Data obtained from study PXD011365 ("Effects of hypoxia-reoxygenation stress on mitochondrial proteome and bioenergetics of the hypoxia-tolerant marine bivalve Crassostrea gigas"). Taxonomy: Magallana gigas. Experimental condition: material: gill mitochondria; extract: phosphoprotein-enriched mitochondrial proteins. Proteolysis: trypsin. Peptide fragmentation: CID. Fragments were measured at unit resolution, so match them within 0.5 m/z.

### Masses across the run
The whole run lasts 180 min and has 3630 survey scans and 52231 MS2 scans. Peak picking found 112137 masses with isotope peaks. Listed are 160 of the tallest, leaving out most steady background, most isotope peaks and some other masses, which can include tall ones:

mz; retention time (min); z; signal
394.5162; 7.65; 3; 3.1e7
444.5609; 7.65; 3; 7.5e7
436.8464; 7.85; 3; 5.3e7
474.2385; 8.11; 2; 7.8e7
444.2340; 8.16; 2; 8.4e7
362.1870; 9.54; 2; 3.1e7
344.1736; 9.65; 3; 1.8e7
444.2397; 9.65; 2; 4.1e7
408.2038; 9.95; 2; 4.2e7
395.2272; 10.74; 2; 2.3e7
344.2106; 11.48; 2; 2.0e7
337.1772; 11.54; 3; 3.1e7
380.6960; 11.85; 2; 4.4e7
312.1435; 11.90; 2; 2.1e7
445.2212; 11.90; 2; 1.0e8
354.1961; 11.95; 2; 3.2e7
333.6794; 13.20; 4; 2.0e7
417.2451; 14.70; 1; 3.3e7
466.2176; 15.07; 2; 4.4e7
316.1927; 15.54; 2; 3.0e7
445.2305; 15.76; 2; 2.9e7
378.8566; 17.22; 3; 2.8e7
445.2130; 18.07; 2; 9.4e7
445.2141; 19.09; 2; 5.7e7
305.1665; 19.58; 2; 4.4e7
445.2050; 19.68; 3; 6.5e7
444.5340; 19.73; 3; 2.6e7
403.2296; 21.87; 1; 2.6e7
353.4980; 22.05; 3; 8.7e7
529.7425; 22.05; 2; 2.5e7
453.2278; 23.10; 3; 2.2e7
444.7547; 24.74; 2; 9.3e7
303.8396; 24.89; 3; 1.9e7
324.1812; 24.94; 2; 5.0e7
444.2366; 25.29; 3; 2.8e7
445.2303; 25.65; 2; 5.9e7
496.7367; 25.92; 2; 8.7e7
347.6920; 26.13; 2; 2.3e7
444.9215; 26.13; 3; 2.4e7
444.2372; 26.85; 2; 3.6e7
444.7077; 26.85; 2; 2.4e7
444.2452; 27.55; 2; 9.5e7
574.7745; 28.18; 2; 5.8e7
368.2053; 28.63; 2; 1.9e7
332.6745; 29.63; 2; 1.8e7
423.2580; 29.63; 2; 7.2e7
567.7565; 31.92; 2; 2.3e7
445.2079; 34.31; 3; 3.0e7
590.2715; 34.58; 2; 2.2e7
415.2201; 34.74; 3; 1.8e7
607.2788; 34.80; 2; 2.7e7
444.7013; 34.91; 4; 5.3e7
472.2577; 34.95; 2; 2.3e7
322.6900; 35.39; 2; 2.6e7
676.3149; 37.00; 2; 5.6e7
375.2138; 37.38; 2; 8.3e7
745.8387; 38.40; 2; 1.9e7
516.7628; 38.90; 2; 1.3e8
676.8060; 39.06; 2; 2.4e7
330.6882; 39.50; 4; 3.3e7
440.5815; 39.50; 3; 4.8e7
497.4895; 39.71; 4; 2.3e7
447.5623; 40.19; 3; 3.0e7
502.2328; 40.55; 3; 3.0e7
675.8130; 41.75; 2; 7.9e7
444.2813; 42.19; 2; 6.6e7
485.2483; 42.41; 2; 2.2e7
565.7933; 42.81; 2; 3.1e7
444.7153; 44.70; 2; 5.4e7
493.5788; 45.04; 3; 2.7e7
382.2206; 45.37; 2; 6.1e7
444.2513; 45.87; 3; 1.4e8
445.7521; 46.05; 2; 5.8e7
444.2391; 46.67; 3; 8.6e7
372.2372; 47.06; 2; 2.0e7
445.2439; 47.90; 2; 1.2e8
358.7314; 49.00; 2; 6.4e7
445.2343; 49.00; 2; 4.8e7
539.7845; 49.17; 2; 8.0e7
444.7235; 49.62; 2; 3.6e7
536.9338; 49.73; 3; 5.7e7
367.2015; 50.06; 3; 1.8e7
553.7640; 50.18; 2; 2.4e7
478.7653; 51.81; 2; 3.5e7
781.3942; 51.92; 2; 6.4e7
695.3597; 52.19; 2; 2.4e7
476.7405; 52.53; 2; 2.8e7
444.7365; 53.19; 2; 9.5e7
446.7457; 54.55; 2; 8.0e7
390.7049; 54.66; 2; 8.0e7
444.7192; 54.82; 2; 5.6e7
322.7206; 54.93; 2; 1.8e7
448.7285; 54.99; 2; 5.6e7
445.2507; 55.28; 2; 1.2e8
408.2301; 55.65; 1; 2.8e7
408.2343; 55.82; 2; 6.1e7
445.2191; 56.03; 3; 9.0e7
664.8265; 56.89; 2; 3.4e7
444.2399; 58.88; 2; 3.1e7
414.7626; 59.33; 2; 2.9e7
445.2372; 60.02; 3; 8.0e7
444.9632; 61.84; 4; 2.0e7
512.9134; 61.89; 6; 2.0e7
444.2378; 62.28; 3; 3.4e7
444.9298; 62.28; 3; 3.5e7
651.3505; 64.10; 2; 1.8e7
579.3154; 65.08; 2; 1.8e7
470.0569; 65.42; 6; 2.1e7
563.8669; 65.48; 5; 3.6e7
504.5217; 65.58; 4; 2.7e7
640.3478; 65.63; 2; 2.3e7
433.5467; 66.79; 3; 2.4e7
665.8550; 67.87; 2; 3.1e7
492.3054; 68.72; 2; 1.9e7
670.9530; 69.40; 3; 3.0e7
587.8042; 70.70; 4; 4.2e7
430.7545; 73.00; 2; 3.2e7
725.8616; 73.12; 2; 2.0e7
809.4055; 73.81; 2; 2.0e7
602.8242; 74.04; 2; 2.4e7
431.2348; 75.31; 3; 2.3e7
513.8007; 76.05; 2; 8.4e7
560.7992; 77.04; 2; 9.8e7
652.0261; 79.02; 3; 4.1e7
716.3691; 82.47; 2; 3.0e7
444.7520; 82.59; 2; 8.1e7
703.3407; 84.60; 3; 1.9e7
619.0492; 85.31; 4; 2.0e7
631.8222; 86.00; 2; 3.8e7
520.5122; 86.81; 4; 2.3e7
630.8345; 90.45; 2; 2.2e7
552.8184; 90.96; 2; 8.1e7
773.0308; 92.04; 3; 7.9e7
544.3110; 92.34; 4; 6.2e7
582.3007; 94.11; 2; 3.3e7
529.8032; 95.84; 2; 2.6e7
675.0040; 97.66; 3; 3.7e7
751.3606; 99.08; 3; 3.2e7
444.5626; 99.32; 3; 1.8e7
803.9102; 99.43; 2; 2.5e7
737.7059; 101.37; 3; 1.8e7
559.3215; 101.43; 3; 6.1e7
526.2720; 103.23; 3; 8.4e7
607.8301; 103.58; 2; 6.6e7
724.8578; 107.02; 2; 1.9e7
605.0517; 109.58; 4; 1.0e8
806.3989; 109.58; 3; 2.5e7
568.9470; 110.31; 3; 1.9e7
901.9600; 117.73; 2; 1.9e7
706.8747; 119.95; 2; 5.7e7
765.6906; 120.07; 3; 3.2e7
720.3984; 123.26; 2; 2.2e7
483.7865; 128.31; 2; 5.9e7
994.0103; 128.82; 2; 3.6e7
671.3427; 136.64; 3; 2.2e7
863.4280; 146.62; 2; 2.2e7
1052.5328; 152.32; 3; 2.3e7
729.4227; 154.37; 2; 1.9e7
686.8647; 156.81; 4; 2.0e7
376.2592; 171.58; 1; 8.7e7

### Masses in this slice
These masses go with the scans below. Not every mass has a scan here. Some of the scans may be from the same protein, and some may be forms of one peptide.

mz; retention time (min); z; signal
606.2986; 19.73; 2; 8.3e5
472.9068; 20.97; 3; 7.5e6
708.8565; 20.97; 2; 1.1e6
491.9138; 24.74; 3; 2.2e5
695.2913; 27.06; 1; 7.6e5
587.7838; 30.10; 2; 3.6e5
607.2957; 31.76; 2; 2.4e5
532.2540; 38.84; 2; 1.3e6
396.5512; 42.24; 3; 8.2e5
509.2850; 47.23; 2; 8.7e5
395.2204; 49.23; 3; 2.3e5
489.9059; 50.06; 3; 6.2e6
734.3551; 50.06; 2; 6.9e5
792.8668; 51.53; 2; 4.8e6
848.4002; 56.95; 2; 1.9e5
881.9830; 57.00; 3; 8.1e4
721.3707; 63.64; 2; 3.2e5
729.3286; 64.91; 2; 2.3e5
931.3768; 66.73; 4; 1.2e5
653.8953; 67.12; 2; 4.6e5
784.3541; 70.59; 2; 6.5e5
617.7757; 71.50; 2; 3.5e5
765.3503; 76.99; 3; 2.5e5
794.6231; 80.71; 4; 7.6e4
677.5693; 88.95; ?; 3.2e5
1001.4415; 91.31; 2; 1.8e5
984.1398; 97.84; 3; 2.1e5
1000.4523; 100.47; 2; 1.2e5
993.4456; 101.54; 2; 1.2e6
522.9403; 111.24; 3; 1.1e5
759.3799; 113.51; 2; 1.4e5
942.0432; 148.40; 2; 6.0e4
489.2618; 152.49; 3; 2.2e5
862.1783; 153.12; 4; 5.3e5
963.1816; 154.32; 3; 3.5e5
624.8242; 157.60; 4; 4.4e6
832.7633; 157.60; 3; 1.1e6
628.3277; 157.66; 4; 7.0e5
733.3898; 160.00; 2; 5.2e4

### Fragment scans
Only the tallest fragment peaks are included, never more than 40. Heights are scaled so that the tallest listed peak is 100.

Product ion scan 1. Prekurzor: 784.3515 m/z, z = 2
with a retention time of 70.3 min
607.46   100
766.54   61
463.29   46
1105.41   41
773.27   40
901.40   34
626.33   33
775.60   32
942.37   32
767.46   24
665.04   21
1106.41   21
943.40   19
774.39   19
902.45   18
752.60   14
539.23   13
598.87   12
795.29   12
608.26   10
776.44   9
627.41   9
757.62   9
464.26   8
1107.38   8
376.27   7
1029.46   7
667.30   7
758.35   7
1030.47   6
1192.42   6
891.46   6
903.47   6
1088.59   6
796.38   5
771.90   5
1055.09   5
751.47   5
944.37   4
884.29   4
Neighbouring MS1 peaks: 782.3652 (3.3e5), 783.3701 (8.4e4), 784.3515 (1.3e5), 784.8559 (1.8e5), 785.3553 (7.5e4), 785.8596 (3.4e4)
Match: [Gln->pyro-Glu]-QQDPSQQFYSTQK
Match probability: 0.99
Ions assigned:
| m/z | ion |
|---|---|
| 376.27 | y3+ |
| 463.29 | y4+ |
| 464.26 | y4+ M+1 |
| 539.23 | b5+ |
| 607.46 | y10++ |
| 626.33 | y5+ |
| 627.41 | y5+ M+1 |
| 665.04 | y11++ |
| 667.30 | b6+ |
| 773.27 | y6+ |
| 774.39 | y6+ M+1 |
| 775.60 | precursor-H2O++ |
| 795.29 | b7+ |
| 796.38 | b7+ M+1 |
| 884.29 | y7-NH3+ |
| 901.40 | y7+ |
| 902.45 | y7+ M+1 |
| 942.37 | b8+ |
| 943.40 | b8+ M+1 |
| 1029.46 | y8+ |
| 1105.41 | b9+ |
| 1106.41 | b9+ M+1 |
| 1192.42 | b10+ |

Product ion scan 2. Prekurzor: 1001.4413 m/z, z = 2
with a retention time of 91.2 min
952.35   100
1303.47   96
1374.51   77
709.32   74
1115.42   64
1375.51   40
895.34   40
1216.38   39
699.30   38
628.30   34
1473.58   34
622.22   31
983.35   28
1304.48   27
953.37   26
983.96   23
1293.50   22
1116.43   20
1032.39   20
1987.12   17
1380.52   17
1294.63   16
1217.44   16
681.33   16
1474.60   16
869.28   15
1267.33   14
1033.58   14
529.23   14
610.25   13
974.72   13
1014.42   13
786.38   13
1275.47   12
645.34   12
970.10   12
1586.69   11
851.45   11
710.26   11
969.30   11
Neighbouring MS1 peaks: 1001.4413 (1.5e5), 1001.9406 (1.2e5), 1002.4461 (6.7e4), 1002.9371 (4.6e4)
Match: SPC[Carbamidomethyl]ALVASTYGWSGNM[Oxidation]ER
Match probability: 0.99
Ions assigned:
| m/z | ion |
|---|---|
| 529.23 | b5+ |
| 610.25 | b6-H2O+ |
| 622.22 | y5+ |
| 628.30 | b6+ |
| 681.33 | b7-H2O+ |
| 699.30 | b7+ |
| 709.32 | y6+ |
| 710.26 | y6+ M+1 |
| 786.38 | b8+ |
| 869.28 | b9-H2O+ |
| 895.34 | y7+ |
| 952.35 | y8+ |
| 953.37 | y8+ M+1 |
| 1032.39 | b10-H2O+ |
| 1033.58 | b10-H2O+ M+1 |
| 1115.42 | y9+ |
| 1116.43 | y9+ M+1 |
| 1216.38 | y10+ |
| 1217.44 | y10+ M+1 |
| 1275.47 | b12-H2O+ |
| 1293.50 | b12+ |
| 1294.63 | b12+ M+1 |
| 1303.47 | y11+ |
| 1304.48 | y11+ M+1 |
| 1374.51 | y12+ |
| 1375.51 | y12+ M+1 |
| 1380.52 | b13+ |
| 1473.58 | y13+ |
| 1474.60 | y13+ M+1 |
| 1586.69 | y14+ |

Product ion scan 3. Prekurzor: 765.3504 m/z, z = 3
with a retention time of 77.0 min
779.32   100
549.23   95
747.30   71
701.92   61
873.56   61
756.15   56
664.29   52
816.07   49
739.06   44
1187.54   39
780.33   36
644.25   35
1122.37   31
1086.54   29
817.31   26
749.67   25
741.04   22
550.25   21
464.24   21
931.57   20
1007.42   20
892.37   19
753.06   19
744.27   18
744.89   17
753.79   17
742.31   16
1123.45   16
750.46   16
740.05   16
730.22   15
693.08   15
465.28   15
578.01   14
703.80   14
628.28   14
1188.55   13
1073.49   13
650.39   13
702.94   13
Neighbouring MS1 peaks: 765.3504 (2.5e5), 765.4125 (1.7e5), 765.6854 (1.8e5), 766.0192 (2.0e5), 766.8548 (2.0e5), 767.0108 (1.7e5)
Match: VKDAIDNETSVDDIDDPYNR
Match probability: 0.90
Ions assigned:
| m/z | ion |
|---|---|
| 549.23 | y4+ |
| 550.25 | y4+ M+1 |
| 644.25 | b12++ |
| 664.29 | y5+ |
| 701.92 | b13++ |
| 779.32 | y6+ |
| 780.33 | y6+ M+1 |
| 816.07 | b15++ |
| 873.56 | b16++ |
| 892.37 | y7+ |
| 1007.42 | y8+ |
| 1073.49 | b10+ |
| 1122.37 | y9+ |
| 1123.45 | y9+ M+1 |

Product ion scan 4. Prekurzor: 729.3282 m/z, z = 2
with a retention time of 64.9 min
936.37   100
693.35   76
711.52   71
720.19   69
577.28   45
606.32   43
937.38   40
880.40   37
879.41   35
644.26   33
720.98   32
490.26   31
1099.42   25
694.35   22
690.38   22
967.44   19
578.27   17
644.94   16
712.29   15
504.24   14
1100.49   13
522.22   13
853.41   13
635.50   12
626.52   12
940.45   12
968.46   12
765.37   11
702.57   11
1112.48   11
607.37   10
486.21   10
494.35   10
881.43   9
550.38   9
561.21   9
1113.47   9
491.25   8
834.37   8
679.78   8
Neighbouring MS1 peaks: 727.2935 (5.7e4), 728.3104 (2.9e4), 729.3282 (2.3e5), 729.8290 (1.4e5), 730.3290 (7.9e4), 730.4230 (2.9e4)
Match: VASTYGWSGNMER
Match probability: 0.99
Ions assigned:
| m/z | ion |
|---|---|
| 494.35 | a5+ |
| 504.24 | b5-H2O+ |
| 522.22 | b5+ |
| 550.38 | y9++ |
| 561.21 | b6-H2O+ |
| 606.32 | y5+ |
| 607.37 | y5+ M+1 |
| 644.26 | y11++ |
| 679.78 | y12++ |
| 693.35 | y6+ |
| 694.35 | y6+ M+1 |
| 720.19 | precursor-H2O++ |
| 765.37 | b7+ |
| 834.37 | b8-H2O+ |
| 879.41 | y7+ |
| 936.37 | y8+ |
| 937.38 | y8+ M+1 |
| 1099.42 | y9+ |
| 1100.49 | y9+ M+1 |

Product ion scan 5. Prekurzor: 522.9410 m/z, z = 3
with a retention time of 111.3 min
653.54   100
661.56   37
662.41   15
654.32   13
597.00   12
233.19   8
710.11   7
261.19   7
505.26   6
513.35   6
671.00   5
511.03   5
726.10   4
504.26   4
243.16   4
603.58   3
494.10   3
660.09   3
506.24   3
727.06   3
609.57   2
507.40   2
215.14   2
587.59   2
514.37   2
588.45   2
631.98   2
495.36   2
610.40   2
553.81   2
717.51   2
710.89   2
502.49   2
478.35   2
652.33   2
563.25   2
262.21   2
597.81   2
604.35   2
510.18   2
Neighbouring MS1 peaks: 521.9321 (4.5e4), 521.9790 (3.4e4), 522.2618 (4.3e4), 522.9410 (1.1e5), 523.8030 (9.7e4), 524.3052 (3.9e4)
Match: unknown

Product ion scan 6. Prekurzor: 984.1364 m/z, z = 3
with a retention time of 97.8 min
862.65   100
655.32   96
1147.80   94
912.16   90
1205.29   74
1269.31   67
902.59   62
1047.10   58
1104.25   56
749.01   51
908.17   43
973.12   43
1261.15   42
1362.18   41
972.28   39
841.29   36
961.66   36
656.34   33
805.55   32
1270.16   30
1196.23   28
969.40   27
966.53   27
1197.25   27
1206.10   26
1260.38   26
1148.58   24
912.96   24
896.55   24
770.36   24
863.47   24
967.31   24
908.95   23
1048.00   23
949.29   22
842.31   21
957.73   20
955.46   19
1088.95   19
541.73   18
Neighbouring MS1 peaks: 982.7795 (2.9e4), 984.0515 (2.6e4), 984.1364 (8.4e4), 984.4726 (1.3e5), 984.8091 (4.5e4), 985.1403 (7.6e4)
Match: KGENVELQAMPLRTVGTSELVSGGC[Carbamidomethyl]TC[Carbamidomethyl]G
Match probability: 0.90
Ions assigned:
| m/z | ion |
|---|---|
| 770.36 | b7+ |
| 862.65 | b16++ |
| 969.40 | b9+ |
| 1147.80 | y22++ |

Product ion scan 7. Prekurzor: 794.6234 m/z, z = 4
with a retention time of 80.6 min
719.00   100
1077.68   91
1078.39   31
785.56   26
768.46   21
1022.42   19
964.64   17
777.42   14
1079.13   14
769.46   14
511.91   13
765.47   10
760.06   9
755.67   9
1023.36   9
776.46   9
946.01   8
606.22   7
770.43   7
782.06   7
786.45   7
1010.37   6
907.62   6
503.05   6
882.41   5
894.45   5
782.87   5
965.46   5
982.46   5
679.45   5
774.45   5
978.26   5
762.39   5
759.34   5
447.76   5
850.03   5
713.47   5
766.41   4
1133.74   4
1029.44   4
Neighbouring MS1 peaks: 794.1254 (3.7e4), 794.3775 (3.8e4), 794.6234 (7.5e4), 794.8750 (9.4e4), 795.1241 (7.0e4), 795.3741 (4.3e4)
Match: KPDPPTEEQPENDYAEVERENIYEGVK
Match probability: 0.90
Ions assigned:
| m/z | ion |
|---|---|
| 447.76 | b8++ |
| 511.91 | b9++ |
| 719.00 | y18+++ |
| 765.47 | b7+ |
| 766.41 | b7+ M+1 |
| 768.46 | y13++ |
| 785.56 | b20+++ |
| 850.03 | y14++ |
| 894.45 | b8+ |
| 946.01 | y24+++ |
| 964.64 | y16++ |
| 1022.42 | b9+ |
| 1023.36 | b9+ M+1 |
| 1077.68 | y18++ |

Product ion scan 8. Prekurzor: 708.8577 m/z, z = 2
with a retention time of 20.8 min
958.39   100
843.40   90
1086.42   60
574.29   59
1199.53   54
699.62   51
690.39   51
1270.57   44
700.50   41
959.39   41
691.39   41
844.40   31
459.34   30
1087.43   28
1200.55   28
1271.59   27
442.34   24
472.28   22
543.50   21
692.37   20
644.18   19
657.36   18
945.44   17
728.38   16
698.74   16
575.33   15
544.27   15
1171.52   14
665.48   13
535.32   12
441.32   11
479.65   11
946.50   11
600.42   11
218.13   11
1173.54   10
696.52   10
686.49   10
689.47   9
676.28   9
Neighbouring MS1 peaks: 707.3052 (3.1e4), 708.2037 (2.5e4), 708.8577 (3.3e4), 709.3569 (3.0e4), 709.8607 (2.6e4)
Match: SRVEANADDQIAK
Match probability: 0.99
Ions assigned:
| m/z | ion |
|---|---|
| 218.13 | y2+ |
| 441.32 | y4-H2O+ |
| 442.34 | y4-NH3+ |
| 459.34 | y4+ |
| 472.28 | b4+ |
| 574.29 | y5+ |
| 575.33 | y5+ M+1 |
| 600.42 | b11++ |
| 657.36 | b6+ |
| 665.48 | y12++ |
| 689.47 | y6+ |
| 699.62 | precursor-H2O++ |
| 728.38 | b7+ |
| 843.40 | b8+ |
| 844.40 | b8+ M+1 |
| 945.44 | y9+ |
| 946.50 | y9+ M+1 |
| 958.39 | b9+ |
| 959.39 | b9+ M+1 |
| 1086.42 | b10+ |
| 1087.43 | b10+ M+1 |
| 1171.52 | a11+ |
| 1173.54 | y11+ |
| 1199.53 | b11+ |
| 1200.55 | b11+ M+1 |
| 1270.57 | b12+ |
| 1271.59 | b12+ M+1 |

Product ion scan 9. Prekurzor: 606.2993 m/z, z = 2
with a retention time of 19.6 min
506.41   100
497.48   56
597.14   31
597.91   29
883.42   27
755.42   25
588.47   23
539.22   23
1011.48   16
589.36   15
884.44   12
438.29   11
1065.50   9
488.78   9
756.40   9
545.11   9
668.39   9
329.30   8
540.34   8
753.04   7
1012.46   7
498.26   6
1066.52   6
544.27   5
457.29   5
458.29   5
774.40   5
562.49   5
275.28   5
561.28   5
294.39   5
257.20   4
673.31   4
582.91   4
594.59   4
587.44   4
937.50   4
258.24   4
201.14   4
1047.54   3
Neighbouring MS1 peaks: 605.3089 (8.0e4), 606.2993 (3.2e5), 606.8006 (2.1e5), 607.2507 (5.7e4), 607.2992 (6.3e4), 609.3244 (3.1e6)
Match: SIQQSETYQK
Match probability: 0.99
Ions assigned:
| m/z | ion |
|---|---|
| 201.14 | b2+ |
| 257.20 | y2-H2O+ |
| 275.28 | y2+ |
| 329.30 | b3+ |
| 438.29 | y3+ |
| 457.29 | b4+ |
| 497.48 | y8-H2O++ |
| 506.41 | y8++ |
| 539.22 | y4+ |
| 540.34 | y4+ M+1 |
| 544.27 | b5+ |
| 597.14 | precursor-H2O++ |
| 668.39 | y5+ |
| 673.31 | b6+ |
| 755.42 | y6+ |
| 774.40 | b7+ |
| 883.42 | y7+ |
| 884.44 | y7+ M+1 |
| 937.50 | b8+ |
| 1011.48 | y8+ |
| 1012.46 | y8+ M+1 |
| 1047.54 | b9-H2O+ |
| 1065.50 | b9+ |
| 1066.52 | b9+ M+1 |

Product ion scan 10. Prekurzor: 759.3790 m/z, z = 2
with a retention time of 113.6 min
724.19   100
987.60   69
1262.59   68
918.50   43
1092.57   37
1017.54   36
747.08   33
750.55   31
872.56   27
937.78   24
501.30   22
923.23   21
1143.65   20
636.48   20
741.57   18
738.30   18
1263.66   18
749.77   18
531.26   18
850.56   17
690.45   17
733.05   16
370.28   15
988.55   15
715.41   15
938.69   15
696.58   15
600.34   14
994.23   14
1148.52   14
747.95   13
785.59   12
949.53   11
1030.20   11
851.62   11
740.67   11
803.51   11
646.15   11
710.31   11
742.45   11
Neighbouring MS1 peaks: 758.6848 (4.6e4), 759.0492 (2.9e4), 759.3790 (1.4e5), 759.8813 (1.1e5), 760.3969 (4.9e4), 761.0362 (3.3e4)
Match: [Carbamidomethyl]-VVNMVDIEDLGEK
Match probability: 0.65
Ions assigned:
| m/z | ion |
|---|---|
| 370.28 | b3+ |
| 501.30 | b4+ |
| 600.34 | b5+ |
| 690.45 | y6+ |
| 715.41 | b6+ |
| 750.55 | precursor-H2O++ |
| 803.51 | y7+ |
| 918.50 | y8+ |
| 1017.54 | y9+ |
| 1148.52 | y10+ |
| 1262.59 | y11+ |
| 1263.66 | y11+ M+1 |

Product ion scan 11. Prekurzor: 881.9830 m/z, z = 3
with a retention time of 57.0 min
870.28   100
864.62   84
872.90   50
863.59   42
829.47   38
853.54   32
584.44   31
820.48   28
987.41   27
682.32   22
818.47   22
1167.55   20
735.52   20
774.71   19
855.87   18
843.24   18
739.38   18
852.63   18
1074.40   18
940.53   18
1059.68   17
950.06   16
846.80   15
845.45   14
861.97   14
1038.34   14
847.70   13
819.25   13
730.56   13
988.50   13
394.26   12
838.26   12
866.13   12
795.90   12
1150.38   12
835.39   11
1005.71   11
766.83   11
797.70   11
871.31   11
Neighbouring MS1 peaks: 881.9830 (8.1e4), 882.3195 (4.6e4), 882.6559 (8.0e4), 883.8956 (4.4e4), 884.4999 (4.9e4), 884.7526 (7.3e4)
Match: C[Carbamidomethyl]SENC[Carbamidomethyl]DSSNIC[Carbamidomethyl]DQSTGFC[Carbamidomethyl]QSC[Carbamidomethyl]K
Match probability: 0.90
Ions assigned:
| m/z | ion |
|---|---|
| 394.26 | y3+ |
| 584.44 | b10++ |
| 682.32 | y5+ |
| 730.56 | y12-H2O++ |
| 739.38 | y12++ |
| 795.90 | y13++ |
| 820.48 | b14-H2O++ |
| 829.47 | y6+ |
| 835.39 | b7-H2O+ |
| 987.41 | y8+ |
| 988.50 | y8+ M+1 |
| 1074.40 | y9+ |
| 1167.55 | b10+ |

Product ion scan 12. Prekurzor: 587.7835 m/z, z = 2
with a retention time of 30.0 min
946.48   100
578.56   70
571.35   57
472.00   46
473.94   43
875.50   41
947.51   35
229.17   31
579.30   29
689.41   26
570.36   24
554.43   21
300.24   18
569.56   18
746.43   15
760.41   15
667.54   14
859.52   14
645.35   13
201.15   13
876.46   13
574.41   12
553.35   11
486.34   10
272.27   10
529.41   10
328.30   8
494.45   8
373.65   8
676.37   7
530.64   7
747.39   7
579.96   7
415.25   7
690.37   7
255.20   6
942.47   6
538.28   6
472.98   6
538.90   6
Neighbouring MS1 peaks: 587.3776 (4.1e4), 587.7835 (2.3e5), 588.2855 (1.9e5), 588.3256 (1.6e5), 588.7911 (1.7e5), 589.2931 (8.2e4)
Against scan 8, this peptide measures about 242.15 Da lighter. The peaks in common include that scan's y5+ and y6+. Moved by the same mass: that scan's b6+ to 415.25 (b4+ here), b7+ to 486.34 (b5+ here).
Match: VEAN[Deamidated]ADDQIAK
Match probability: 0.99
Ions assigned:
| m/z | ion |
|---|---|
| 201.15 | a2+ or y2-NH3+ |
| 229.17 | b2+ |
| 272.27 | a3+ |
| 300.24 | b3+ |
| 415.25 | b4+ |
| 473.94 | y9++ |
| 486.34 | b5+ |
| 529.41 | y10-H2O++ |
| 538.28 | y10++ |
| 574.41 | y5+ |
| 578.56 | precursor-H2O++ |
| 689.41 | y6+ |
| 690.37 | y6+ M+1 |
| 760.41 | y7+ |
| 875.50 | y8+ |
| 876.46 | y8+ M+1 |
| 946.48 | y9+ |
| 947.51 | y9+ M+1 |

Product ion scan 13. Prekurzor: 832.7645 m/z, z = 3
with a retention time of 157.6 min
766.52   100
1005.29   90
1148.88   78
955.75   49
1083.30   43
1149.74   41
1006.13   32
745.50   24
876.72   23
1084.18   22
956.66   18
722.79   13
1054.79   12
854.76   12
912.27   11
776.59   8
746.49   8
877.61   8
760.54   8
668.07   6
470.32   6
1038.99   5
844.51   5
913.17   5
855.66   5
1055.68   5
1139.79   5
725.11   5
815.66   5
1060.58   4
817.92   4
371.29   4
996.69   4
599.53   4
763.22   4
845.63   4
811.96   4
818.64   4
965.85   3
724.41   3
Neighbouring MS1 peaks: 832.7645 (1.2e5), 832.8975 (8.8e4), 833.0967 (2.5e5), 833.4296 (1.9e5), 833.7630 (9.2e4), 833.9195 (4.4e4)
Match: TVMGVVSDFILHHSEVPVTIC[Carbamidomethyl]R
Match probability: 0.99
Ions assigned:
| m/z | ion |
|---|---|
| 371.29 | b4-H2O+ |
| 470.32 | b5-H2O+ |
| 599.53 | y10++ |
| 668.07 | y11++ |
| 722.79 | y19+++ |
| 724.41 | y12++ |
| 745.50 | y6+ |
| 746.49 | y6+ M+1 |
| 766.52 | y20+++ |
| 817.92 | b15-H2O++ |
| 844.51 | y7+ |
| 845.63 | y7+ M+1 |
| 854.76 | y14++ |
| 876.72 | b16++ |
| 912.27 | y15++ |
| 955.75 | y16++ |
| 1005.29 | y17++ |
| 1054.79 | y18++ |
| 1060.58 | y9+ |
| 1083.30 | y19++ |
| 1148.88 | y20++ |

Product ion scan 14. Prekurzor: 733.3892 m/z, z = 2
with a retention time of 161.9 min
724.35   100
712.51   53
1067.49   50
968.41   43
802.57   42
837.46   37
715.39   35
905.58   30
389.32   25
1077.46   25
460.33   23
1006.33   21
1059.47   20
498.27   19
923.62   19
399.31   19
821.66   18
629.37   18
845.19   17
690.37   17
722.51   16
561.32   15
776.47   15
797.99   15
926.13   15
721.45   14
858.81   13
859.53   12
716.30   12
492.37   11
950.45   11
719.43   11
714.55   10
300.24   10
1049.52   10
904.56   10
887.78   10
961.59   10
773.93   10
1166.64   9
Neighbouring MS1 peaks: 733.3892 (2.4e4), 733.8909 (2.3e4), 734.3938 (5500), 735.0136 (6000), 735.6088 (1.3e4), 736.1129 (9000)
Match: DLAVVMFETATLR
Match probability: 0.99
Ions assigned:
| m/z | ion |
|---|---|
| 300.24 | b3+ |
| 389.32 | y3+ |
| 399.31 | b4+ |
| 460.33 | y4+ |
| 498.27 | b5+ |
| 561.32 | y5+ |
| 629.37 | b6+ |
| 690.37 | y6+ |
| 724.35 | precursor-H2O++ |
| 776.47 | b7+ |
| 837.46 | y7+ |
| 905.58 | b8+ |
| 950.45 | y8-H2O+ |
| 968.41 | y8+ |
| 1006.33 | b9+ |
| 1049.52 | y9-H2O+ or a10+ |
| 1059.47 | b10-H2O+ |
| 1067.49 | y9+ |
| 1077.46 | b10+ |
| 1166.64 | y10+ |

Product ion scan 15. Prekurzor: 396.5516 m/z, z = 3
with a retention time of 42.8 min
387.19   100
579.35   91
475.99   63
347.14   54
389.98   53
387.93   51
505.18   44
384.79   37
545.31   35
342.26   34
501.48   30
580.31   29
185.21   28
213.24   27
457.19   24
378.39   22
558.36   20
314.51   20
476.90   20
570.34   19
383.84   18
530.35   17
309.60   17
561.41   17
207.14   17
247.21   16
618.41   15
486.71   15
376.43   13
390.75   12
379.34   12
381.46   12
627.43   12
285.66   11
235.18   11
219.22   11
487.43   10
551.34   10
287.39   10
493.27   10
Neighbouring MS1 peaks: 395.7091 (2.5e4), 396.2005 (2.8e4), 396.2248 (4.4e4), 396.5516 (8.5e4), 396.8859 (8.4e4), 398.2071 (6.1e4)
Match: WLNRGERTR
Match probability: 0.55
Ions assigned:
| m/z | ion |
|---|---|
| 285.66 | b4++ |
| 309.60 | y5++ |
| 314.51 | b5++ |
| 387.93 | y6++ |
| 501.48 | y8++ |
| 561.41 | y4+ |
| 570.34 | b4+ |
| 618.41 | y5+ |
| 627.43 | b5+ |

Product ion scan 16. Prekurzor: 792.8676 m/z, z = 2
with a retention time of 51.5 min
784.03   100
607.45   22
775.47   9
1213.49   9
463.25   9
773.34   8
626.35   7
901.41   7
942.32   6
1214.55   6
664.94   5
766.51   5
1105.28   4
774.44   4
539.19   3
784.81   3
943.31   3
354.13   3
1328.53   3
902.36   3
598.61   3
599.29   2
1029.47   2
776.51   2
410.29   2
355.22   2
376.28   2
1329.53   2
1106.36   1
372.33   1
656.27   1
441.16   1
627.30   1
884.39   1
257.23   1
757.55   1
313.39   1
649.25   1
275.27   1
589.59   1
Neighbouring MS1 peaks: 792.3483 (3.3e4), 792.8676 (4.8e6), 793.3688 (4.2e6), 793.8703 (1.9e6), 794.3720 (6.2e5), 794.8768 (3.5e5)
Compared with scan 1, this peptide measures about 17.03 Da heavier. Recurring here: that scan's y3+, y4+, y5+, y6+, y7+, y8+, y10++ and y11++.
Match: QQDPSQQFYSTQK
Match probability: 0.99
Ions assigned:
| m/z | ion |
|---|---|
| 354.13 | b3-H2O+ |
| 376.28 | y3+ |
| 463.25 | y4+ |
| 539.19 | b5-NH3+ |
| 607.45 | y10++ |
| 626.35 | y5+ |
| 627.30 | y5+ M+1 |
| 664.94 | y11++ |
| 773.34 | y6+ |
| 774.44 | y6+ M+1 |
| 784.03 | precursor-H2O++ |
| 901.41 | y7+ |
| 902.36 | y7+ M+1 |
| 942.32 | b8-NH3+ |
| 943.31 | b8-NH3+ M+1 |
| 1029.47 | y8+ |
| 1105.28 | b9-NH3+ |
| 1106.36 | b9-NH3+ M+1 |
| 1213.49 | y10+ |
| 1214.55 | y10+ M+1 |
| 1328.53 | y11+ |
| 1329.53 | y11+ M+1 |

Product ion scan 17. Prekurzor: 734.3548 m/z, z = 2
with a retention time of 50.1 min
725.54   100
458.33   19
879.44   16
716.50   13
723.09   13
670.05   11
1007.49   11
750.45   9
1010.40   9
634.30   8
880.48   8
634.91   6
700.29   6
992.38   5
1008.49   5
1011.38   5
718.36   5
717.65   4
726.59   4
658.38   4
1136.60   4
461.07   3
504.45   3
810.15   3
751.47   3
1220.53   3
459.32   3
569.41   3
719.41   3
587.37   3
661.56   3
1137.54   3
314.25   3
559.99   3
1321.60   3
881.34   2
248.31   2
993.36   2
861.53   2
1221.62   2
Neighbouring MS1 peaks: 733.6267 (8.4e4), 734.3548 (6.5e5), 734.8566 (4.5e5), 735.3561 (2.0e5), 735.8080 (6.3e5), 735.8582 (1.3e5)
Match: EAMEKEYEPLTK
Match probability: 0.99
Ions assigned:
| m/z | ion |
|---|---|
| 248.31 | y2+ |
| 314.25 | b3-H2O+ |
| 458.33 | y4+ |
| 459.32 | y4+ M+1 |
| 461.07 | b4+ |
| 504.45 | y8++ |
| 569.41 | y5-H2O+ |
| 587.37 | y5+ |
| 634.30 | y10++ |
| 670.05 | y11++ |
| 700.29 | b6-H2O+ |
| 718.36 | b6+ |
| 719.41 | b6+ M+1 |
| 725.54 | precursor-H2O++ |
| 750.45 | y6+ |
| 751.47 | y6+ M+1 |
| 861.53 | y7-H2O+ |
| 879.44 | y7+ |
| 880.48 | y7+ M+1 |
| 881.34 | b7+ |
| 992.38 | b8-H2O+ |
| 1007.49 | y8+ |
| 1008.49 | y8+ M+1 |
| 1010.40 | b8+ |
| 1011.38 | b8+ M+1 |
| 1136.60 | y9+ |
| 1137.54 | y9+ M+1 |
| 1220.53 | b10+ |
| 1221.62 | b10+ M+1 |

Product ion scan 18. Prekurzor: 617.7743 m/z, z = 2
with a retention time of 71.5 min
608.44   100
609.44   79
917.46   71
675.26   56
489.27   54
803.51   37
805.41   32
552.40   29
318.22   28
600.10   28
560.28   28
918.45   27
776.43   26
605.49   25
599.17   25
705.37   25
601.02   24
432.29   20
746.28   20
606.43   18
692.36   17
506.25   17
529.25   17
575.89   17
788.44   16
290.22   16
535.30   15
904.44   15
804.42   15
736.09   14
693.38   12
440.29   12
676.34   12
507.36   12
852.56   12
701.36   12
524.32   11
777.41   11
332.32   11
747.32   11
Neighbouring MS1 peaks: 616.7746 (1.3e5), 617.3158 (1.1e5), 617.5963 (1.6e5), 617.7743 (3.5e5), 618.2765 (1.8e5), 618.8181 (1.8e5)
Match: MWNQWGEQR
Match probability: 0.99
Ions assigned:
| m/z | ion |
|---|---|
| 290.22 | a2+ |
| 318.22 | b2+ |
| 432.29 | y3+ or b3+ |
| 489.27 | y4+ |
| 552.40 | y8++ |
| 560.28 | b4+ |
| 608.44 | precursor-H2O++ |
| 675.26 | y5+ |
| 676.34 | y5+ M+1 |
| 746.28 | b5+ |
| 747.32 | b5+ M+1 |
| 803.51 | y6+ |
| 804.42 | y6+ M+1 |
| 917.46 | y7+ |
| 918.45 | y7+ M+1 |

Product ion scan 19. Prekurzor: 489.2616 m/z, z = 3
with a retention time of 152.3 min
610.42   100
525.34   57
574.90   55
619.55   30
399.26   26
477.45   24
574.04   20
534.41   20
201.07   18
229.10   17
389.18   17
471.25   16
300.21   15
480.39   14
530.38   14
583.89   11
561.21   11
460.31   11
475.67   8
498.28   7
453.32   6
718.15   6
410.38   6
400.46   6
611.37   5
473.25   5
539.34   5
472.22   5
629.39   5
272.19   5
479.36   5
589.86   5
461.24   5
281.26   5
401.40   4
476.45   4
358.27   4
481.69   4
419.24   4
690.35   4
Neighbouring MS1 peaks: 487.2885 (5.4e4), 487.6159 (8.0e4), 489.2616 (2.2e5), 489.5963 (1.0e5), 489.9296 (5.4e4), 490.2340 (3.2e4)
The same neutral mass as scan 14, in a different charge state, but 10 min earlier. Recurring here: that scan's b3+, b4+, b5+, b6+, y3+, y4+, y5+ and y6+.
Match: DLAVVMFETATLR
Match probability: 0.99
Ions assigned:
| m/z | ion |
|---|---|
| 201.07 | a2+ |
| 229.10 | b2+ |
| 272.19 | a3+ |
| 281.26 | y5++ |
| 300.21 | b3+ |
| 389.18 | y3+ |
| 399.26 | b4+ |
| 419.24 | y7++ |
| 453.32 | b8++ |
| 460.31 | y4+ |
| 480.39 | b5-H2O+ |
| 498.28 | b5+ |
| 525.34 | y9-H2O++ |
| 530.38 | b10-H2O++ |
| 534.41 | y9++ |
| 539.34 | b10++ |
| 561.21 | y5+ |
| 574.90 | y10-H2O++ |
| 583.89 | y10++ |
| 589.86 | b11++ |
| 610.42 | y11-H2O++ |
| 619.55 | y11++ |
| 629.39 | b6+ |
| 690.35 | y6+ |

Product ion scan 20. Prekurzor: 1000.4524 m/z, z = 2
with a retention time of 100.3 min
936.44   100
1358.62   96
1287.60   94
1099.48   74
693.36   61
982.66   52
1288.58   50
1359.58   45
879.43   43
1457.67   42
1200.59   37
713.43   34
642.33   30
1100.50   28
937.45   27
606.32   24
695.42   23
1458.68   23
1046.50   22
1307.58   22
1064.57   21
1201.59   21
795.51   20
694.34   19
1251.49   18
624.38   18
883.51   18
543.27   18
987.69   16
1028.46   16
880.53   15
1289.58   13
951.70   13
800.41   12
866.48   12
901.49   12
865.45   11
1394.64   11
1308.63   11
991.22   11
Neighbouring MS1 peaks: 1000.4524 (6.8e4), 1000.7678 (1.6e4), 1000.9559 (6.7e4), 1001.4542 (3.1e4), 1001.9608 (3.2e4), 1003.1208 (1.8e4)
Relative to scan 4, this peptide measures about 542.25 Da heavier. The peaks in common include scan 4's y5+, y6+, y7+, y8+ and y9+. Moved by the same mass: scan 4's b5+ to 1064.57 (b10+ here), b7+ to 1307.58 (b12+ here).
Match: SPC[Propionamide]ALVASTYGWSGNMER
Match probability: 0.70
Ions assigned:
| m/z | ion |
|---|---|
| 543.27 | b5+ |
| 606.32 | y5+ |
| 624.38 | b6-H2O+ |
| 642.33 | b6+ |
| 693.36 | y6+ |
| 694.34 | y6+ M+1 |
| 695.42 | b7-H2O+ |
| 713.43 | b7+ |
| 800.41 | b8+ |
| 879.43 | y7+ |
| 880.53 | y7+ M+1 |
| 883.51 | b9-H2O+ |
| 901.49 | b9+ |
| 936.44 | y8+ |
| 937.45 | y8+ M+1 |
| 1046.50 | b10-H2O+ |
| 1064.57 | b10+ |
| 1099.48 | y9+ |
| 1100.50 | y9+ M+1 |
| 1200.59 | y10+ |
| 1201.59 | y10+ M+1 |
| 1287.60 | y11+ |
| 1288.58 | y11+ M+1 |
| 1307.58 | b12+ |
| 1308.63 | b12+ M+1 |
| 1358.62 | y12+ |
| 1359.58 | y12+ M+1 |
| 1394.64 | b13+ |
| 1457.67 | y13+ |
| 1458.68 | y13+ M+1 |

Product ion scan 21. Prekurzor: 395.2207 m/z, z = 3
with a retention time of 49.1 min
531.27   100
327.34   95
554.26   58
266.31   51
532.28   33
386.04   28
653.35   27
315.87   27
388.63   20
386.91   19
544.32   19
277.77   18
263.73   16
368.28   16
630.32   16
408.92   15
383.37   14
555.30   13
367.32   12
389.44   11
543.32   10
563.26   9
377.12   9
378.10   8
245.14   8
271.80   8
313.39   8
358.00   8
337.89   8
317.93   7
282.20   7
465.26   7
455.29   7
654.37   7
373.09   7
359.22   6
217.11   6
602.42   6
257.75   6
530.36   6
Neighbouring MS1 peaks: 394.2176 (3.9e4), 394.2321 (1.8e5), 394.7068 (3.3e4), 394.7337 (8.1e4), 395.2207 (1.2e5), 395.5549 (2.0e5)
Match: KPNDVVYIVH
Match probability: 0.99
Ions assigned:
| m/z | ion |
|---|---|
| 266.31 | y4++ |
| 277.77 | b5++ |
| 315.87 | y5++ |
| 327.34 | b6++ |
| 368.28 | y3+ |
| 408.92 | b7++ |
| 455.29 | b4+ |
| 465.26 | b8++ |
| 531.27 | y4+ |
| 532.28 | y4+ M+1 |
| 554.26 | b5+ |
| 555.30 | b5+ M+1 |
| 630.32 | y5+ |
| 653.35 | b6+ |
| 654.37 | b6+ M+1 |

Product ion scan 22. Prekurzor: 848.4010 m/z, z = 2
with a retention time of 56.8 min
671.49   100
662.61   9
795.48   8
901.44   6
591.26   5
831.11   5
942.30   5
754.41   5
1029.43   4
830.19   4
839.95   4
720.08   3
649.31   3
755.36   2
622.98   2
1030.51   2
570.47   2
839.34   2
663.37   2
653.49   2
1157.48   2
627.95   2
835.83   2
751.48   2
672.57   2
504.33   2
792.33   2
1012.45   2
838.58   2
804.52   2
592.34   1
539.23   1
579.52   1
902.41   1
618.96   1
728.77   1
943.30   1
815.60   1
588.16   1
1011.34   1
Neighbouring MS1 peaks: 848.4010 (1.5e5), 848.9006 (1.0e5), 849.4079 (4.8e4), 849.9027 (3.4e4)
Relative to scan 1, the neutral mass is about 128.10 Da heavier. Shared peaks include scan 1's b8+. Shifted by that mass, divided by the ion's charge: scan 1's y4+ to 591.26 (y5+ here), y5+ to 754.41 (y6+ here), y6+ to 901.44 (y7+ here), y7+ to 1029.43 (y8+ here), y10++ to 671.49 (y11++ here).
Match: [Gln->pyro-Glu]-QQDPSQQFYSTQKK
Match probability: 0.99
Ions assigned:
| m/z | ion |
|---|---|
| 591.26 | y5+ |
| 592.34 | y5+ M+1 |
| 622.98 | y10++ |
| 649.31 | b6-H2O+ |
| 662.61 | y11-H2O++ or y11-NH3++ |
| 671.49 | y11++ |
| 754.41 | y6+ |
| 755.36 | y6+ M+1 |
| 839.34 | precursor-H2O++ |
| 901.44 | y7+ |
| 902.41 | y7+ M+1 |
| 942.30 | b8+ |
| 943.30 | b8+ M+1 |
| 1029.43 | y8+ |
| 1030.51 | y8+ M+1 |

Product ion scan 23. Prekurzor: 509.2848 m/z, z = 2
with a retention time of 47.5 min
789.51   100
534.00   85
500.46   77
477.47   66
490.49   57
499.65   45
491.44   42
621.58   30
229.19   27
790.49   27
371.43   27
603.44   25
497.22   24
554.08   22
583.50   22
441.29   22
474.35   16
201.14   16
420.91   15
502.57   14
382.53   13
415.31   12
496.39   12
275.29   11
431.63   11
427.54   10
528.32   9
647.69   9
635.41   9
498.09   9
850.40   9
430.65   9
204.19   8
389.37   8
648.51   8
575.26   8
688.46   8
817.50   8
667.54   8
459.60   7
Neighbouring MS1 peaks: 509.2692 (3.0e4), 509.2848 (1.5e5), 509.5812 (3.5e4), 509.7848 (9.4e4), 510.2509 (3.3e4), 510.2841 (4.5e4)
Match: VEGEITTLR
Match probability: 0.98
Ions assigned:
| m/z | ion |
|---|---|
| 201.14 | a2+ |
| 229.19 | b2+ |
| 389.37 | y3+ |
| 415.31 | b4+ |
| 490.49 | y4+ |
| 500.46 | precursor-H2O++ |
| 528.32 | b5+ |
| 603.44 | y5+ |
| 789.51 | y7+ |
| 790.49 | y7+ M+1 |

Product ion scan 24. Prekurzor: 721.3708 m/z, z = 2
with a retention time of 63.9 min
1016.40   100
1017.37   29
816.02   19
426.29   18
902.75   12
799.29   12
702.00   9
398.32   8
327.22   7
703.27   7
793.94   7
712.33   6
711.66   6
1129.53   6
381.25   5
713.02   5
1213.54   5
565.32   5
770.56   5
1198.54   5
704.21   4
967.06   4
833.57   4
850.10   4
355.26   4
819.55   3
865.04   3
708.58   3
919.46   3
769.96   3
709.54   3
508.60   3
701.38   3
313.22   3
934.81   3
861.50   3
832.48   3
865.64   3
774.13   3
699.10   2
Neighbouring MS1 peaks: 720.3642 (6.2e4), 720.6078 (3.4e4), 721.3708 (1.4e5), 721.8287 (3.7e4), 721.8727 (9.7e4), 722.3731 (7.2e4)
Match: VAAALPGMEQTEPK
Match probability: 0.90
Ions assigned:
| m/z | ion |
|---|---|
| 313.22 | b4+ |
| 355.26 | y3-H2O+ |
| 398.32 | a5+ |
| 426.29 | b5+ |
| 565.32 | y10++ |
| 712.33 | precursor-H2O++ |
| 919.46 | y8+ |
| 1016.40 | y9+ |
| 1017.37 | y9+ M+1 |
| 1129.53 | y10+ |
| 1198.54 | b12+ |

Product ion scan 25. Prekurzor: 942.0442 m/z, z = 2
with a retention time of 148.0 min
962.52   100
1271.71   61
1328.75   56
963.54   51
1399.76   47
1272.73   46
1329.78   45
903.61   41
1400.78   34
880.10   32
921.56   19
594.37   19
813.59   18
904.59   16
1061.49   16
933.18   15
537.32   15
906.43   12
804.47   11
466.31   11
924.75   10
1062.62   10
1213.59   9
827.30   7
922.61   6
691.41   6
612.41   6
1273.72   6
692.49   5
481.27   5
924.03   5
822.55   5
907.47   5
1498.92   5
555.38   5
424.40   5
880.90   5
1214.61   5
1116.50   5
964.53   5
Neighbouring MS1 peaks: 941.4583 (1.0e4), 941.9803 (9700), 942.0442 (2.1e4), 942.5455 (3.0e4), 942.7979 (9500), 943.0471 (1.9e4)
Match: LIGTVAGPLVPYWELVR
Match probability: 0.90
Ions assigned:
| m/z | ion |
|---|---|
| 466.31 | b5-H2O+ |
| 537.32 | b6-H2O+ |
| 555.38 | b6+ |
| 594.37 | b7-H2O+ |
| 612.41 | b7+ |
| 691.41 | b8-H2O+ |
| 804.47 | b9-H2O+ |
| 822.55 | b9+ |
| 903.61 | b10-H2O+ |
| 904.59 | b10-H2O+ M+1 |
| 921.56 | b10+ |
| 922.61 | b10+ M+1 |
| 933.18 | precursor-H2O++ |
| 962.52 | y7+ |
| 963.54 | y7+ M+1 |
| 1061.49 | y8+ |
| 1062.62 | y8+ M+1 |
| 1271.71 | y10+ |
| 1272.73 | y10+ M+1 |
| 1328.75 | y11+ |
| 1329.78 | y11+ M+1 |
| 1399.76 | y12+ |
| 1400.78 | y12+ M+1 |
| 1498.92 | y13+ |

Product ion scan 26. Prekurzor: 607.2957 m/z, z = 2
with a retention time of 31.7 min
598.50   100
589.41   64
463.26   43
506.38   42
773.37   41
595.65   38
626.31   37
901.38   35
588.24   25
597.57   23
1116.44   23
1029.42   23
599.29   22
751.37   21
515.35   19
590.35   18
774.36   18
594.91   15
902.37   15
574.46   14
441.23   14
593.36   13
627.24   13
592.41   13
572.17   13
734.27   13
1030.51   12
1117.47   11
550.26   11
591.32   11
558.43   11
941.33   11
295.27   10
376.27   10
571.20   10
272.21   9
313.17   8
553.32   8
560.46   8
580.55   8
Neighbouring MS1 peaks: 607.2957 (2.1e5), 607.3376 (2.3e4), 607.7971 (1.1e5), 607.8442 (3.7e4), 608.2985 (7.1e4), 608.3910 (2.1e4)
Compared with scan 16, this peptide measures about 371.14 Da lighter. The peaks in common include scan 16's y3+, y4+, y5+, y6+, y7+ and y8+.
Match: PSQQFYSTQK
Match probability: 0.99
Ions assigned:
| m/z | ion |
|---|---|
| 295.27 | b3-H2O+ |
| 313.17 | b3+ |
| 376.27 | y3+ |
| 441.23 | b4+ |
| 463.26 | y4+ |
| 506.38 | y8-H2O++ |
| 515.35 | y8++ |
| 560.46 | a5+ |
| 571.20 | b5-NH3+ |
| 588.24 | b5+ |
| 598.50 | precursor-H2O++ |
| 626.31 | y5+ |
| 627.24 | y5+ M+1 |
| 734.27 | b6-NH3+ |
| 751.37 | b6+ |
| 773.37 | y6+ |
| 774.36 | y6+ M+1 |
| 901.38 | y7+ |
| 902.37 | y7+ M+1 |
| 1029.42 | y8+ |
| 1030.51 | y8+ M+1 |
| 1116.44 | y9+ |
| 1117.47 | y9+ M+1 |

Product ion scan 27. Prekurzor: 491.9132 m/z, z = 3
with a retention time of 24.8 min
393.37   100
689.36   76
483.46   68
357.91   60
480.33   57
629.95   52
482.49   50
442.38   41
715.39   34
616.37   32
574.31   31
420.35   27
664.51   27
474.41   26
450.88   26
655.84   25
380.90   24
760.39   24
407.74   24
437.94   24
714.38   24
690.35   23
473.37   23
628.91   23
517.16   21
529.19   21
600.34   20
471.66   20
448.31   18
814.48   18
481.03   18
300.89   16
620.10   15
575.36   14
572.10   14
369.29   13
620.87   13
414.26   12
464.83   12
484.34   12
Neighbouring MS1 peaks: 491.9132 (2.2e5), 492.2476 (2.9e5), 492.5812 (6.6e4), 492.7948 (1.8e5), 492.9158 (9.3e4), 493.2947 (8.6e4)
Match: [Carbamidomethyl]-SRVEANADDQIAK
Match probability: 0.50
Could also be: SRVE[Carbamidomethyl]ANADDQIAK (confidence 0.10)
Ions assigned for the first candidate:
| m/z | ion |
|---|---|
| 357.91 | b6++ |
| 380.90 | y7++ |
| 393.37 | b7++ |
| 437.94 | y8++ |
| 450.88 | b8++ |
| 473.37 | y9++ |
| 529.19 | b4+ |
| 574.31 | y5+ |
| 575.36 | y5+ M+1 |
| 600.34 | b5+ |
| 628.91 | b11++ |
| 664.51 | b12++ |
| 689.36 | y6+ |
| 690.35 | y6+ M+1 |
| 714.38 | b6+ |
| 760.39 | y7+ |

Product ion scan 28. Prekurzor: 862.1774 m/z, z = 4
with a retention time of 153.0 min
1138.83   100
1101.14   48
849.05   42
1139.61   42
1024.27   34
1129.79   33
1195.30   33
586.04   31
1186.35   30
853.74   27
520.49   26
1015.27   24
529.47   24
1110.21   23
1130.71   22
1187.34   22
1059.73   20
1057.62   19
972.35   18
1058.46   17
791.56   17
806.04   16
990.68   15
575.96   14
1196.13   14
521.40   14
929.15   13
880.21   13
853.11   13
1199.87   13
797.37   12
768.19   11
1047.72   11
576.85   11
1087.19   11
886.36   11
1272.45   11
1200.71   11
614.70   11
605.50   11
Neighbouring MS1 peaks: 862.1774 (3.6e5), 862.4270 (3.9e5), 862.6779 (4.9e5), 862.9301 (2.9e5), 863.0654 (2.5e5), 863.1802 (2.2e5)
Match: LRNEPFQTALGTADVQAVC[Carbamidomethyl]NVLKEEEEQEK
Match probability: 0.90
Ions assigned:
| m/z | ion |
|---|---|
| 529.47 | b9++ |
| 586.04 | b10++ |
| 797.37 | y21+++ |
| 853.11 | y14++ |
| 929.15 | b25+++ |
| 1024.27 | y17++ |
| 1057.62 | b9+ |
| 1059.73 | y18++ or y28+++ |
| 1110.21 | y19++ |
| 1138.83 | y20++ |
| 1195.30 | y21++ |
| 1199.87 | b22++ |

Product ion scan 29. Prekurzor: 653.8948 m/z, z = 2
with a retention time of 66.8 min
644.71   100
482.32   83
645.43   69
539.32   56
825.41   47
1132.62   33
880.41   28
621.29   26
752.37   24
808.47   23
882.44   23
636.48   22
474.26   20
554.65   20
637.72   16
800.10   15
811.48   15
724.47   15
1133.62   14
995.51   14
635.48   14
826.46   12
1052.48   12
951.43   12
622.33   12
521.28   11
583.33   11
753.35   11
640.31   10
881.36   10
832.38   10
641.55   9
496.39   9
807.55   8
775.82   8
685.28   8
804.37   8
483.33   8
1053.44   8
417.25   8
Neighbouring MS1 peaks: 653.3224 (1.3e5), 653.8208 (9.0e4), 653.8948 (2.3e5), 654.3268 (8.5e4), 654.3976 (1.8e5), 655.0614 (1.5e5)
Match: VVIIANNTPPLR
Match probability: 0.99
Ions assigned:
| m/z | ion |
|---|---|
| 482.32 | y4+ |
| 483.33 | y4+ M+1 |
| 496.39 | b5+ |
| 583.33 | y5+ |
| 644.71 | precursor-H2O++ |
| 724.47 | b7+ |
| 808.47 | b8-NH3+ |
| 811.48 | y7+ |
| 825.41 | b8+ |
| 826.46 | b8+ M+1 |
| 882.44 | y8+ |
| 995.51 | y9+ |
| 1132.62 | b11+ |
| 1133.62 | b11+ M+1 |

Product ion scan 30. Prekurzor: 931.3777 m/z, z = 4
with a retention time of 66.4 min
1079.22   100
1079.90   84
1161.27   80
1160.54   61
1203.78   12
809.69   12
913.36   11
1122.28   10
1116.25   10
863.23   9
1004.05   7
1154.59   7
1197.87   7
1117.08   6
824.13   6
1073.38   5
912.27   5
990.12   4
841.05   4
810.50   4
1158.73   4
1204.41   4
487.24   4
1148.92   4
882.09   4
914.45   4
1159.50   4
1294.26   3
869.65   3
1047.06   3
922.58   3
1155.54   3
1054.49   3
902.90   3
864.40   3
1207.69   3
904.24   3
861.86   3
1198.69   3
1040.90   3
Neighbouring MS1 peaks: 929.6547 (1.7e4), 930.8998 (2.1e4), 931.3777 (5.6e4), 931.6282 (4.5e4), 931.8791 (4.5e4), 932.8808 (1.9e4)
Match: IEDEPEDDEAVEEDKPEEVGDEDEDDKESEEK isolated at M+1
Match probability: 0.90
Ions assigned:
| m/z | ion |
|---|---|
| 487.24 | b4+ |
| 990.12 | y17++ |
| 1079.22 | y28+++ |
| 1116.25 | y29-H2O+++ |
| 1122.28 | y29+++ |
| 1160.54 | y30+++ |
| 1203.78 | y31+++ |

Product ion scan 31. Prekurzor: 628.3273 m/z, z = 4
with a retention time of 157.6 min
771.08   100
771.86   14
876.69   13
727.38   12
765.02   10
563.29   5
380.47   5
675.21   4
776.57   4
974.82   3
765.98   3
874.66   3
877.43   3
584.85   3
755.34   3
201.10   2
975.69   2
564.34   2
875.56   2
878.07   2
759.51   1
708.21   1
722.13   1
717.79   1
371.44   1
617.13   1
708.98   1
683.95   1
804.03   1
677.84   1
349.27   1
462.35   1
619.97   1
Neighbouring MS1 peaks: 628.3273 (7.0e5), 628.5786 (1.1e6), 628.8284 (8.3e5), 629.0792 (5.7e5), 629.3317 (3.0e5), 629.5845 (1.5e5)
Match: TVMGVVSDFILHHSEVPVTIC[Carbamidomethyl]R[Methyl]
Match probability: 0.40
Ions assigned:
| m/z | ion |
|---|---|
| 201.10 | b2+ |
| 380.47 | y6++ |
| 563.29 | y4+ |
| 564.34 | y4+ M+1 |
| 584.85 | b16+++ |
| 727.38 | y19+++ |
| 765.02 | y20-H2O+++ |
| 771.08 | y20+++ |
| 876.69 | b16++ |
| 974.82 | b18++ |

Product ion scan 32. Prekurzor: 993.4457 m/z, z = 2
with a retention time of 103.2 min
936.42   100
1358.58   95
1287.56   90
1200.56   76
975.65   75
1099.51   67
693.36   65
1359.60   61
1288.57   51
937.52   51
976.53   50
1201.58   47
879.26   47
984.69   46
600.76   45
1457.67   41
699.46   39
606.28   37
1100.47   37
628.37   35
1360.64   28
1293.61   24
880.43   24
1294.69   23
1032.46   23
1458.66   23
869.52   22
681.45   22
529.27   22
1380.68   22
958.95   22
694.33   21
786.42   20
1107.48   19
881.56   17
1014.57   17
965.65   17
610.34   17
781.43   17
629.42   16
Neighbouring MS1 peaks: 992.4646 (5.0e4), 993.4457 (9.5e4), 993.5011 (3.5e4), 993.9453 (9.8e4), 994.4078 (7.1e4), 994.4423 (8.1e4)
Compared with scan 2, this peptide measures about 15.99 Da lighter. Shared peaks include scan 2's b5+, b6+, b7+, b8+, b12+ and b13+. Moved by the same mass: scan 2's y5+ to 606.28, y6+ to 693.36, y7+ to 879.26, y8+ to 936.42, y9+ to 1099.51.
Match: SPC[Carbamidomethyl]ALVASTYGWSGNMER
Match probability: 0.99
Ions assigned:
| m/z | ion |
|---|---|
| 529.27 | b5+ |
| 600.76 | y10++ |
| 606.28 | y5+ |
| 610.34 | b6-H2O+ |
| 628.37 | b6+ |
| 629.42 | b6+ M+1 |
| 681.45 | b7-H2O+ |
| 693.36 | y6+ |
| 694.33 | y6+ M+1 |
| 699.46 | b7+ |
| 786.42 | b8+ |
| 869.52 | b9-H2O+ |
| 879.26 | y7+ |
| 880.43 | y7+ M+1 |
| 936.42 | y8+ |
| 937.52 | y8+ M+1 |
| 984.69 | precursor-H2O++ |
| 1032.46 | b10-H2O+ |
| 1099.51 | y9+ |
| 1100.47 | y9+ M+1 |
| 1107.48 | b11+ |
| 1200.56 | y10+ |
| 1201.58 | y10+ M+1 |
| 1287.56 | y11+ |
| 1288.57 | y11+ M+1 |
| 1293.61 | b12+ |
| 1294.69 | b12+ M+1 |
| 1358.58 | y12+ |
| 1359.60 | y12+ M+1 |
| 1380.68 | b13+ |
| 1457.67 | y13+ |
| 1458.66 | y13+ M+1 |

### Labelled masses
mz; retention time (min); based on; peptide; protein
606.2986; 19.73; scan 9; SIQQSETYQK; Tumor protein D54 (K1R5P2)
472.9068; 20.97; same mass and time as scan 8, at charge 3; SRVEANADDQIAK; Histidine kinase/HSP90-like ATPase domain-containing protein (A0A8W8LXQ1)
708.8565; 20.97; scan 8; SRVEANADDQIAK; Histidine kinase/HSP90-like ATPase domain-containing protein (A0A8W8LXQ1)
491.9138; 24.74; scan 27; [Carbamidomethyl]-SRVEANADDQIAK (only a guess); Histidine kinase/HSP90-like ATPase domain-containing protein (A0A8W8LXQ1), if the peptide is right
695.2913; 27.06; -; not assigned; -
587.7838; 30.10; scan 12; VEAN[Deamidated]ADDQIAK; Histidine kinase/HSP90-like ATPase domain-containing protein (A0A8W8LXQ1)
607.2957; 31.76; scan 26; PSQQFYSTQK; Histidine kinase/HSP90-like ATPase domain-containing protein (A0A8W8LXQ1)
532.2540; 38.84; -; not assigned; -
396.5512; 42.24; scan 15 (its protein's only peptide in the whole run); WLNRGERTR (uncertain); Protein kinase domain-containing protein (K1R9A1), if the peptide is right (rests on one peptide)
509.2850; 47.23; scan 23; VEGEITTLR; Tumor protein D54 (K1R5P2)
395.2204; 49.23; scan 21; KPNDVVYIVH; UspA domain-containing protein (A0A8W8M2T9)
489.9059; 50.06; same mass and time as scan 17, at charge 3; EAMEKEYEPLTK; Histidine kinase/HSP90-like ATPase domain-containing protein (A0A8W8LXQ1)
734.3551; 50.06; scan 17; EAMEKEYEPLTK; Histidine kinase/HSP90-like ATPase domain-containing protein (A0A8W8LXQ1)
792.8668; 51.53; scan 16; QQDPSQQFYSTQK; Histidine kinase/HSP90-like ATPase domain-containing protein (A0A8W8LXQ1)
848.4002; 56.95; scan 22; [Gln->pyro-Glu]-QQDPSQQFYSTQKK; Histidine kinase/HSP90-like ATPase domain-containing protein (A0A8W8LXQ1)
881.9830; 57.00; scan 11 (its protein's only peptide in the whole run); C[Carbamidomethyl]SENC[Carbamidomethyl]DSSNIC[Carbamidomethyl]DQSTGFC[Carbamidomethyl]QSC[Carbamidomethyl]K; EGF-like domain-containing protein (A0A8W8MGE6) (rests on one peptide)
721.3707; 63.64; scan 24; VAAALPGMEQTEPK; Ras-related protein Rab-6A (A0A8W8J054)
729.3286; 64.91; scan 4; VASTYGWSGNMER; Histidine kinase/HSP90-like ATPase domain-containing protein (A0A8W8LXQ1)
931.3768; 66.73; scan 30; IEDEPEDDEAVEEDKPEEVGDEDEDDKESEEK isolated at M+1; Histidine kinase/HSP90-like ATPase domain-containing protein (A0A8W8LXQ1)
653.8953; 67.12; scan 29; VVIIANNTPPLR; Large ribosomal subunit protein eL30 (A0A8W8NG46)
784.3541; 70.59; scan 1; [Gln->pyro-Glu]-QQDPSQQFYSTQK; Histidine kinase/HSP90-like ATPase domain-containing protein (A0A8W8LXQ1)
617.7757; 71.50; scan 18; MWNQWGEQR; Surfeit locus protein 4 (K1PJP7)
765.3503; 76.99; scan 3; VKDAIDNETSVDDIDDPYNR; Uncharacterized protein (K1R2W8)
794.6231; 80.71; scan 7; KPDPPTEEQPENDYAEVERENIYEGVK; Uncharacterized protein (K1R2W8)
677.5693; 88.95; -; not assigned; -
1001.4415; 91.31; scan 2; SPC[Carbamidomethyl]ALVASTYGWSGNM[Oxidation]ER; Histidine kinase/HSP90-like ATPase domain-containing protein (A0A8W8LXQ1)
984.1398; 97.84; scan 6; KGENVELQAMPLRTVGTSELVSGGC[Carbamidomethyl]TC[Carbamidomethyl]G; Ras-related protein Rab-6A (A0A8W8J054)
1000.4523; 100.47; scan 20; SPC[Propionamide]ALVASTYGWSGNMER (uncertain); Histidine kinase/HSP90-like ATPase domain-containing protein (A0A8W8LXQ1), if the peptide is right
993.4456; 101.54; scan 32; SPC[Carbamidomethyl]ALVASTYGWSGNMER; Histidine kinase/HSP90-like ATPase domain-containing protein (A0A8W8LXQ1)
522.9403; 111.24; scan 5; not assigned; -
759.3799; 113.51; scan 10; [Carbamidomethyl]-VVNMVDIEDLGEK (uncertain); CDGSH iron-sulfur domain-containing protein 2 homologue (K1RGS5), if the peptide is right
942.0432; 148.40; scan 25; LIGTVAGPLVPYWELVR; sphinganine-1-phosphate aldolase (A0A8W8JTJ1)
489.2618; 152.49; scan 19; DLAVVMFETATLR; Histidine kinase/HSP90-like ATPase domain-containing protein (A0A8W8LXQ1)
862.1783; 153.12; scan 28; LRNEPFQTALGTADVQAVC[Carbamidomethyl]NVLKEEEEQEK; UspA domain-containing protein (A0A8W8M2T9)
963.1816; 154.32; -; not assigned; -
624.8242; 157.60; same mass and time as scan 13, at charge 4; TVMGVVSDFILHHSEVPVTIC[Carbamidomethyl]R; UspA domain-containing protein (A0A8W8M2T9)
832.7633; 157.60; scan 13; TVMGVVSDFILHHSEVPVTIC[Carbamidomethyl]R; UspA domain-containing protein (A0A8W8M2T9)
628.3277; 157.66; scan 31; TVMGVVSDFILHHSEVPVTIC[Carbamidomethyl]R[Methyl] (only a guess); UspA domain-containing protein (A0A8W8M2T9), if the peptide is right
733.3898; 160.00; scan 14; DLAVVMFETATLR; Histidine kinase/HSP90-like ATPase domain-containing protein (A0A8W8LXQ1)

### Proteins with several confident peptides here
- Scans 1, 2, 4, 8, 12, 14, 16, 17, 19, 22, 26, 30 and 32: 10 peptides of Histidine kinase/HSP90-like ATPase domain-containing protein (A0A8W8LXQ1, Magallana gigas). These scans cover residues 611-622, 646-663, 673-686, 702-727 and 758-789 of its 797 residues. Scans 20 and 27 may belong here too.
- Scans 3 and 7: 2 peptides of Uncharacterized protein (CGI_10014339, K1R2W8, Magallana gigas). These scans cover residues 180-206 and 355-374 of its 853 residues.
- Scans 6 and 24: 2 peptides of Ras-related protein Rab-6A (A0A8W8J054, Magallana gigas). These scans cover residues 170-211 of its 211 residues.
- Scans 9 and 23: 2 peptides of Tumor protein D54 (CGI_10024680, K1R5P2, Magallana gigas). These scans cover residues 94-102 and 137-146 of its 280 residues.
- Scans 13, 21 and 28: 3 peptides of UspA domain-containing protein (A0A8W8M2T9, Magallana gigas). These scans cover residues 31-40, 45-74 and 130-151 of its 283 residues. Scan 31 may belong here too.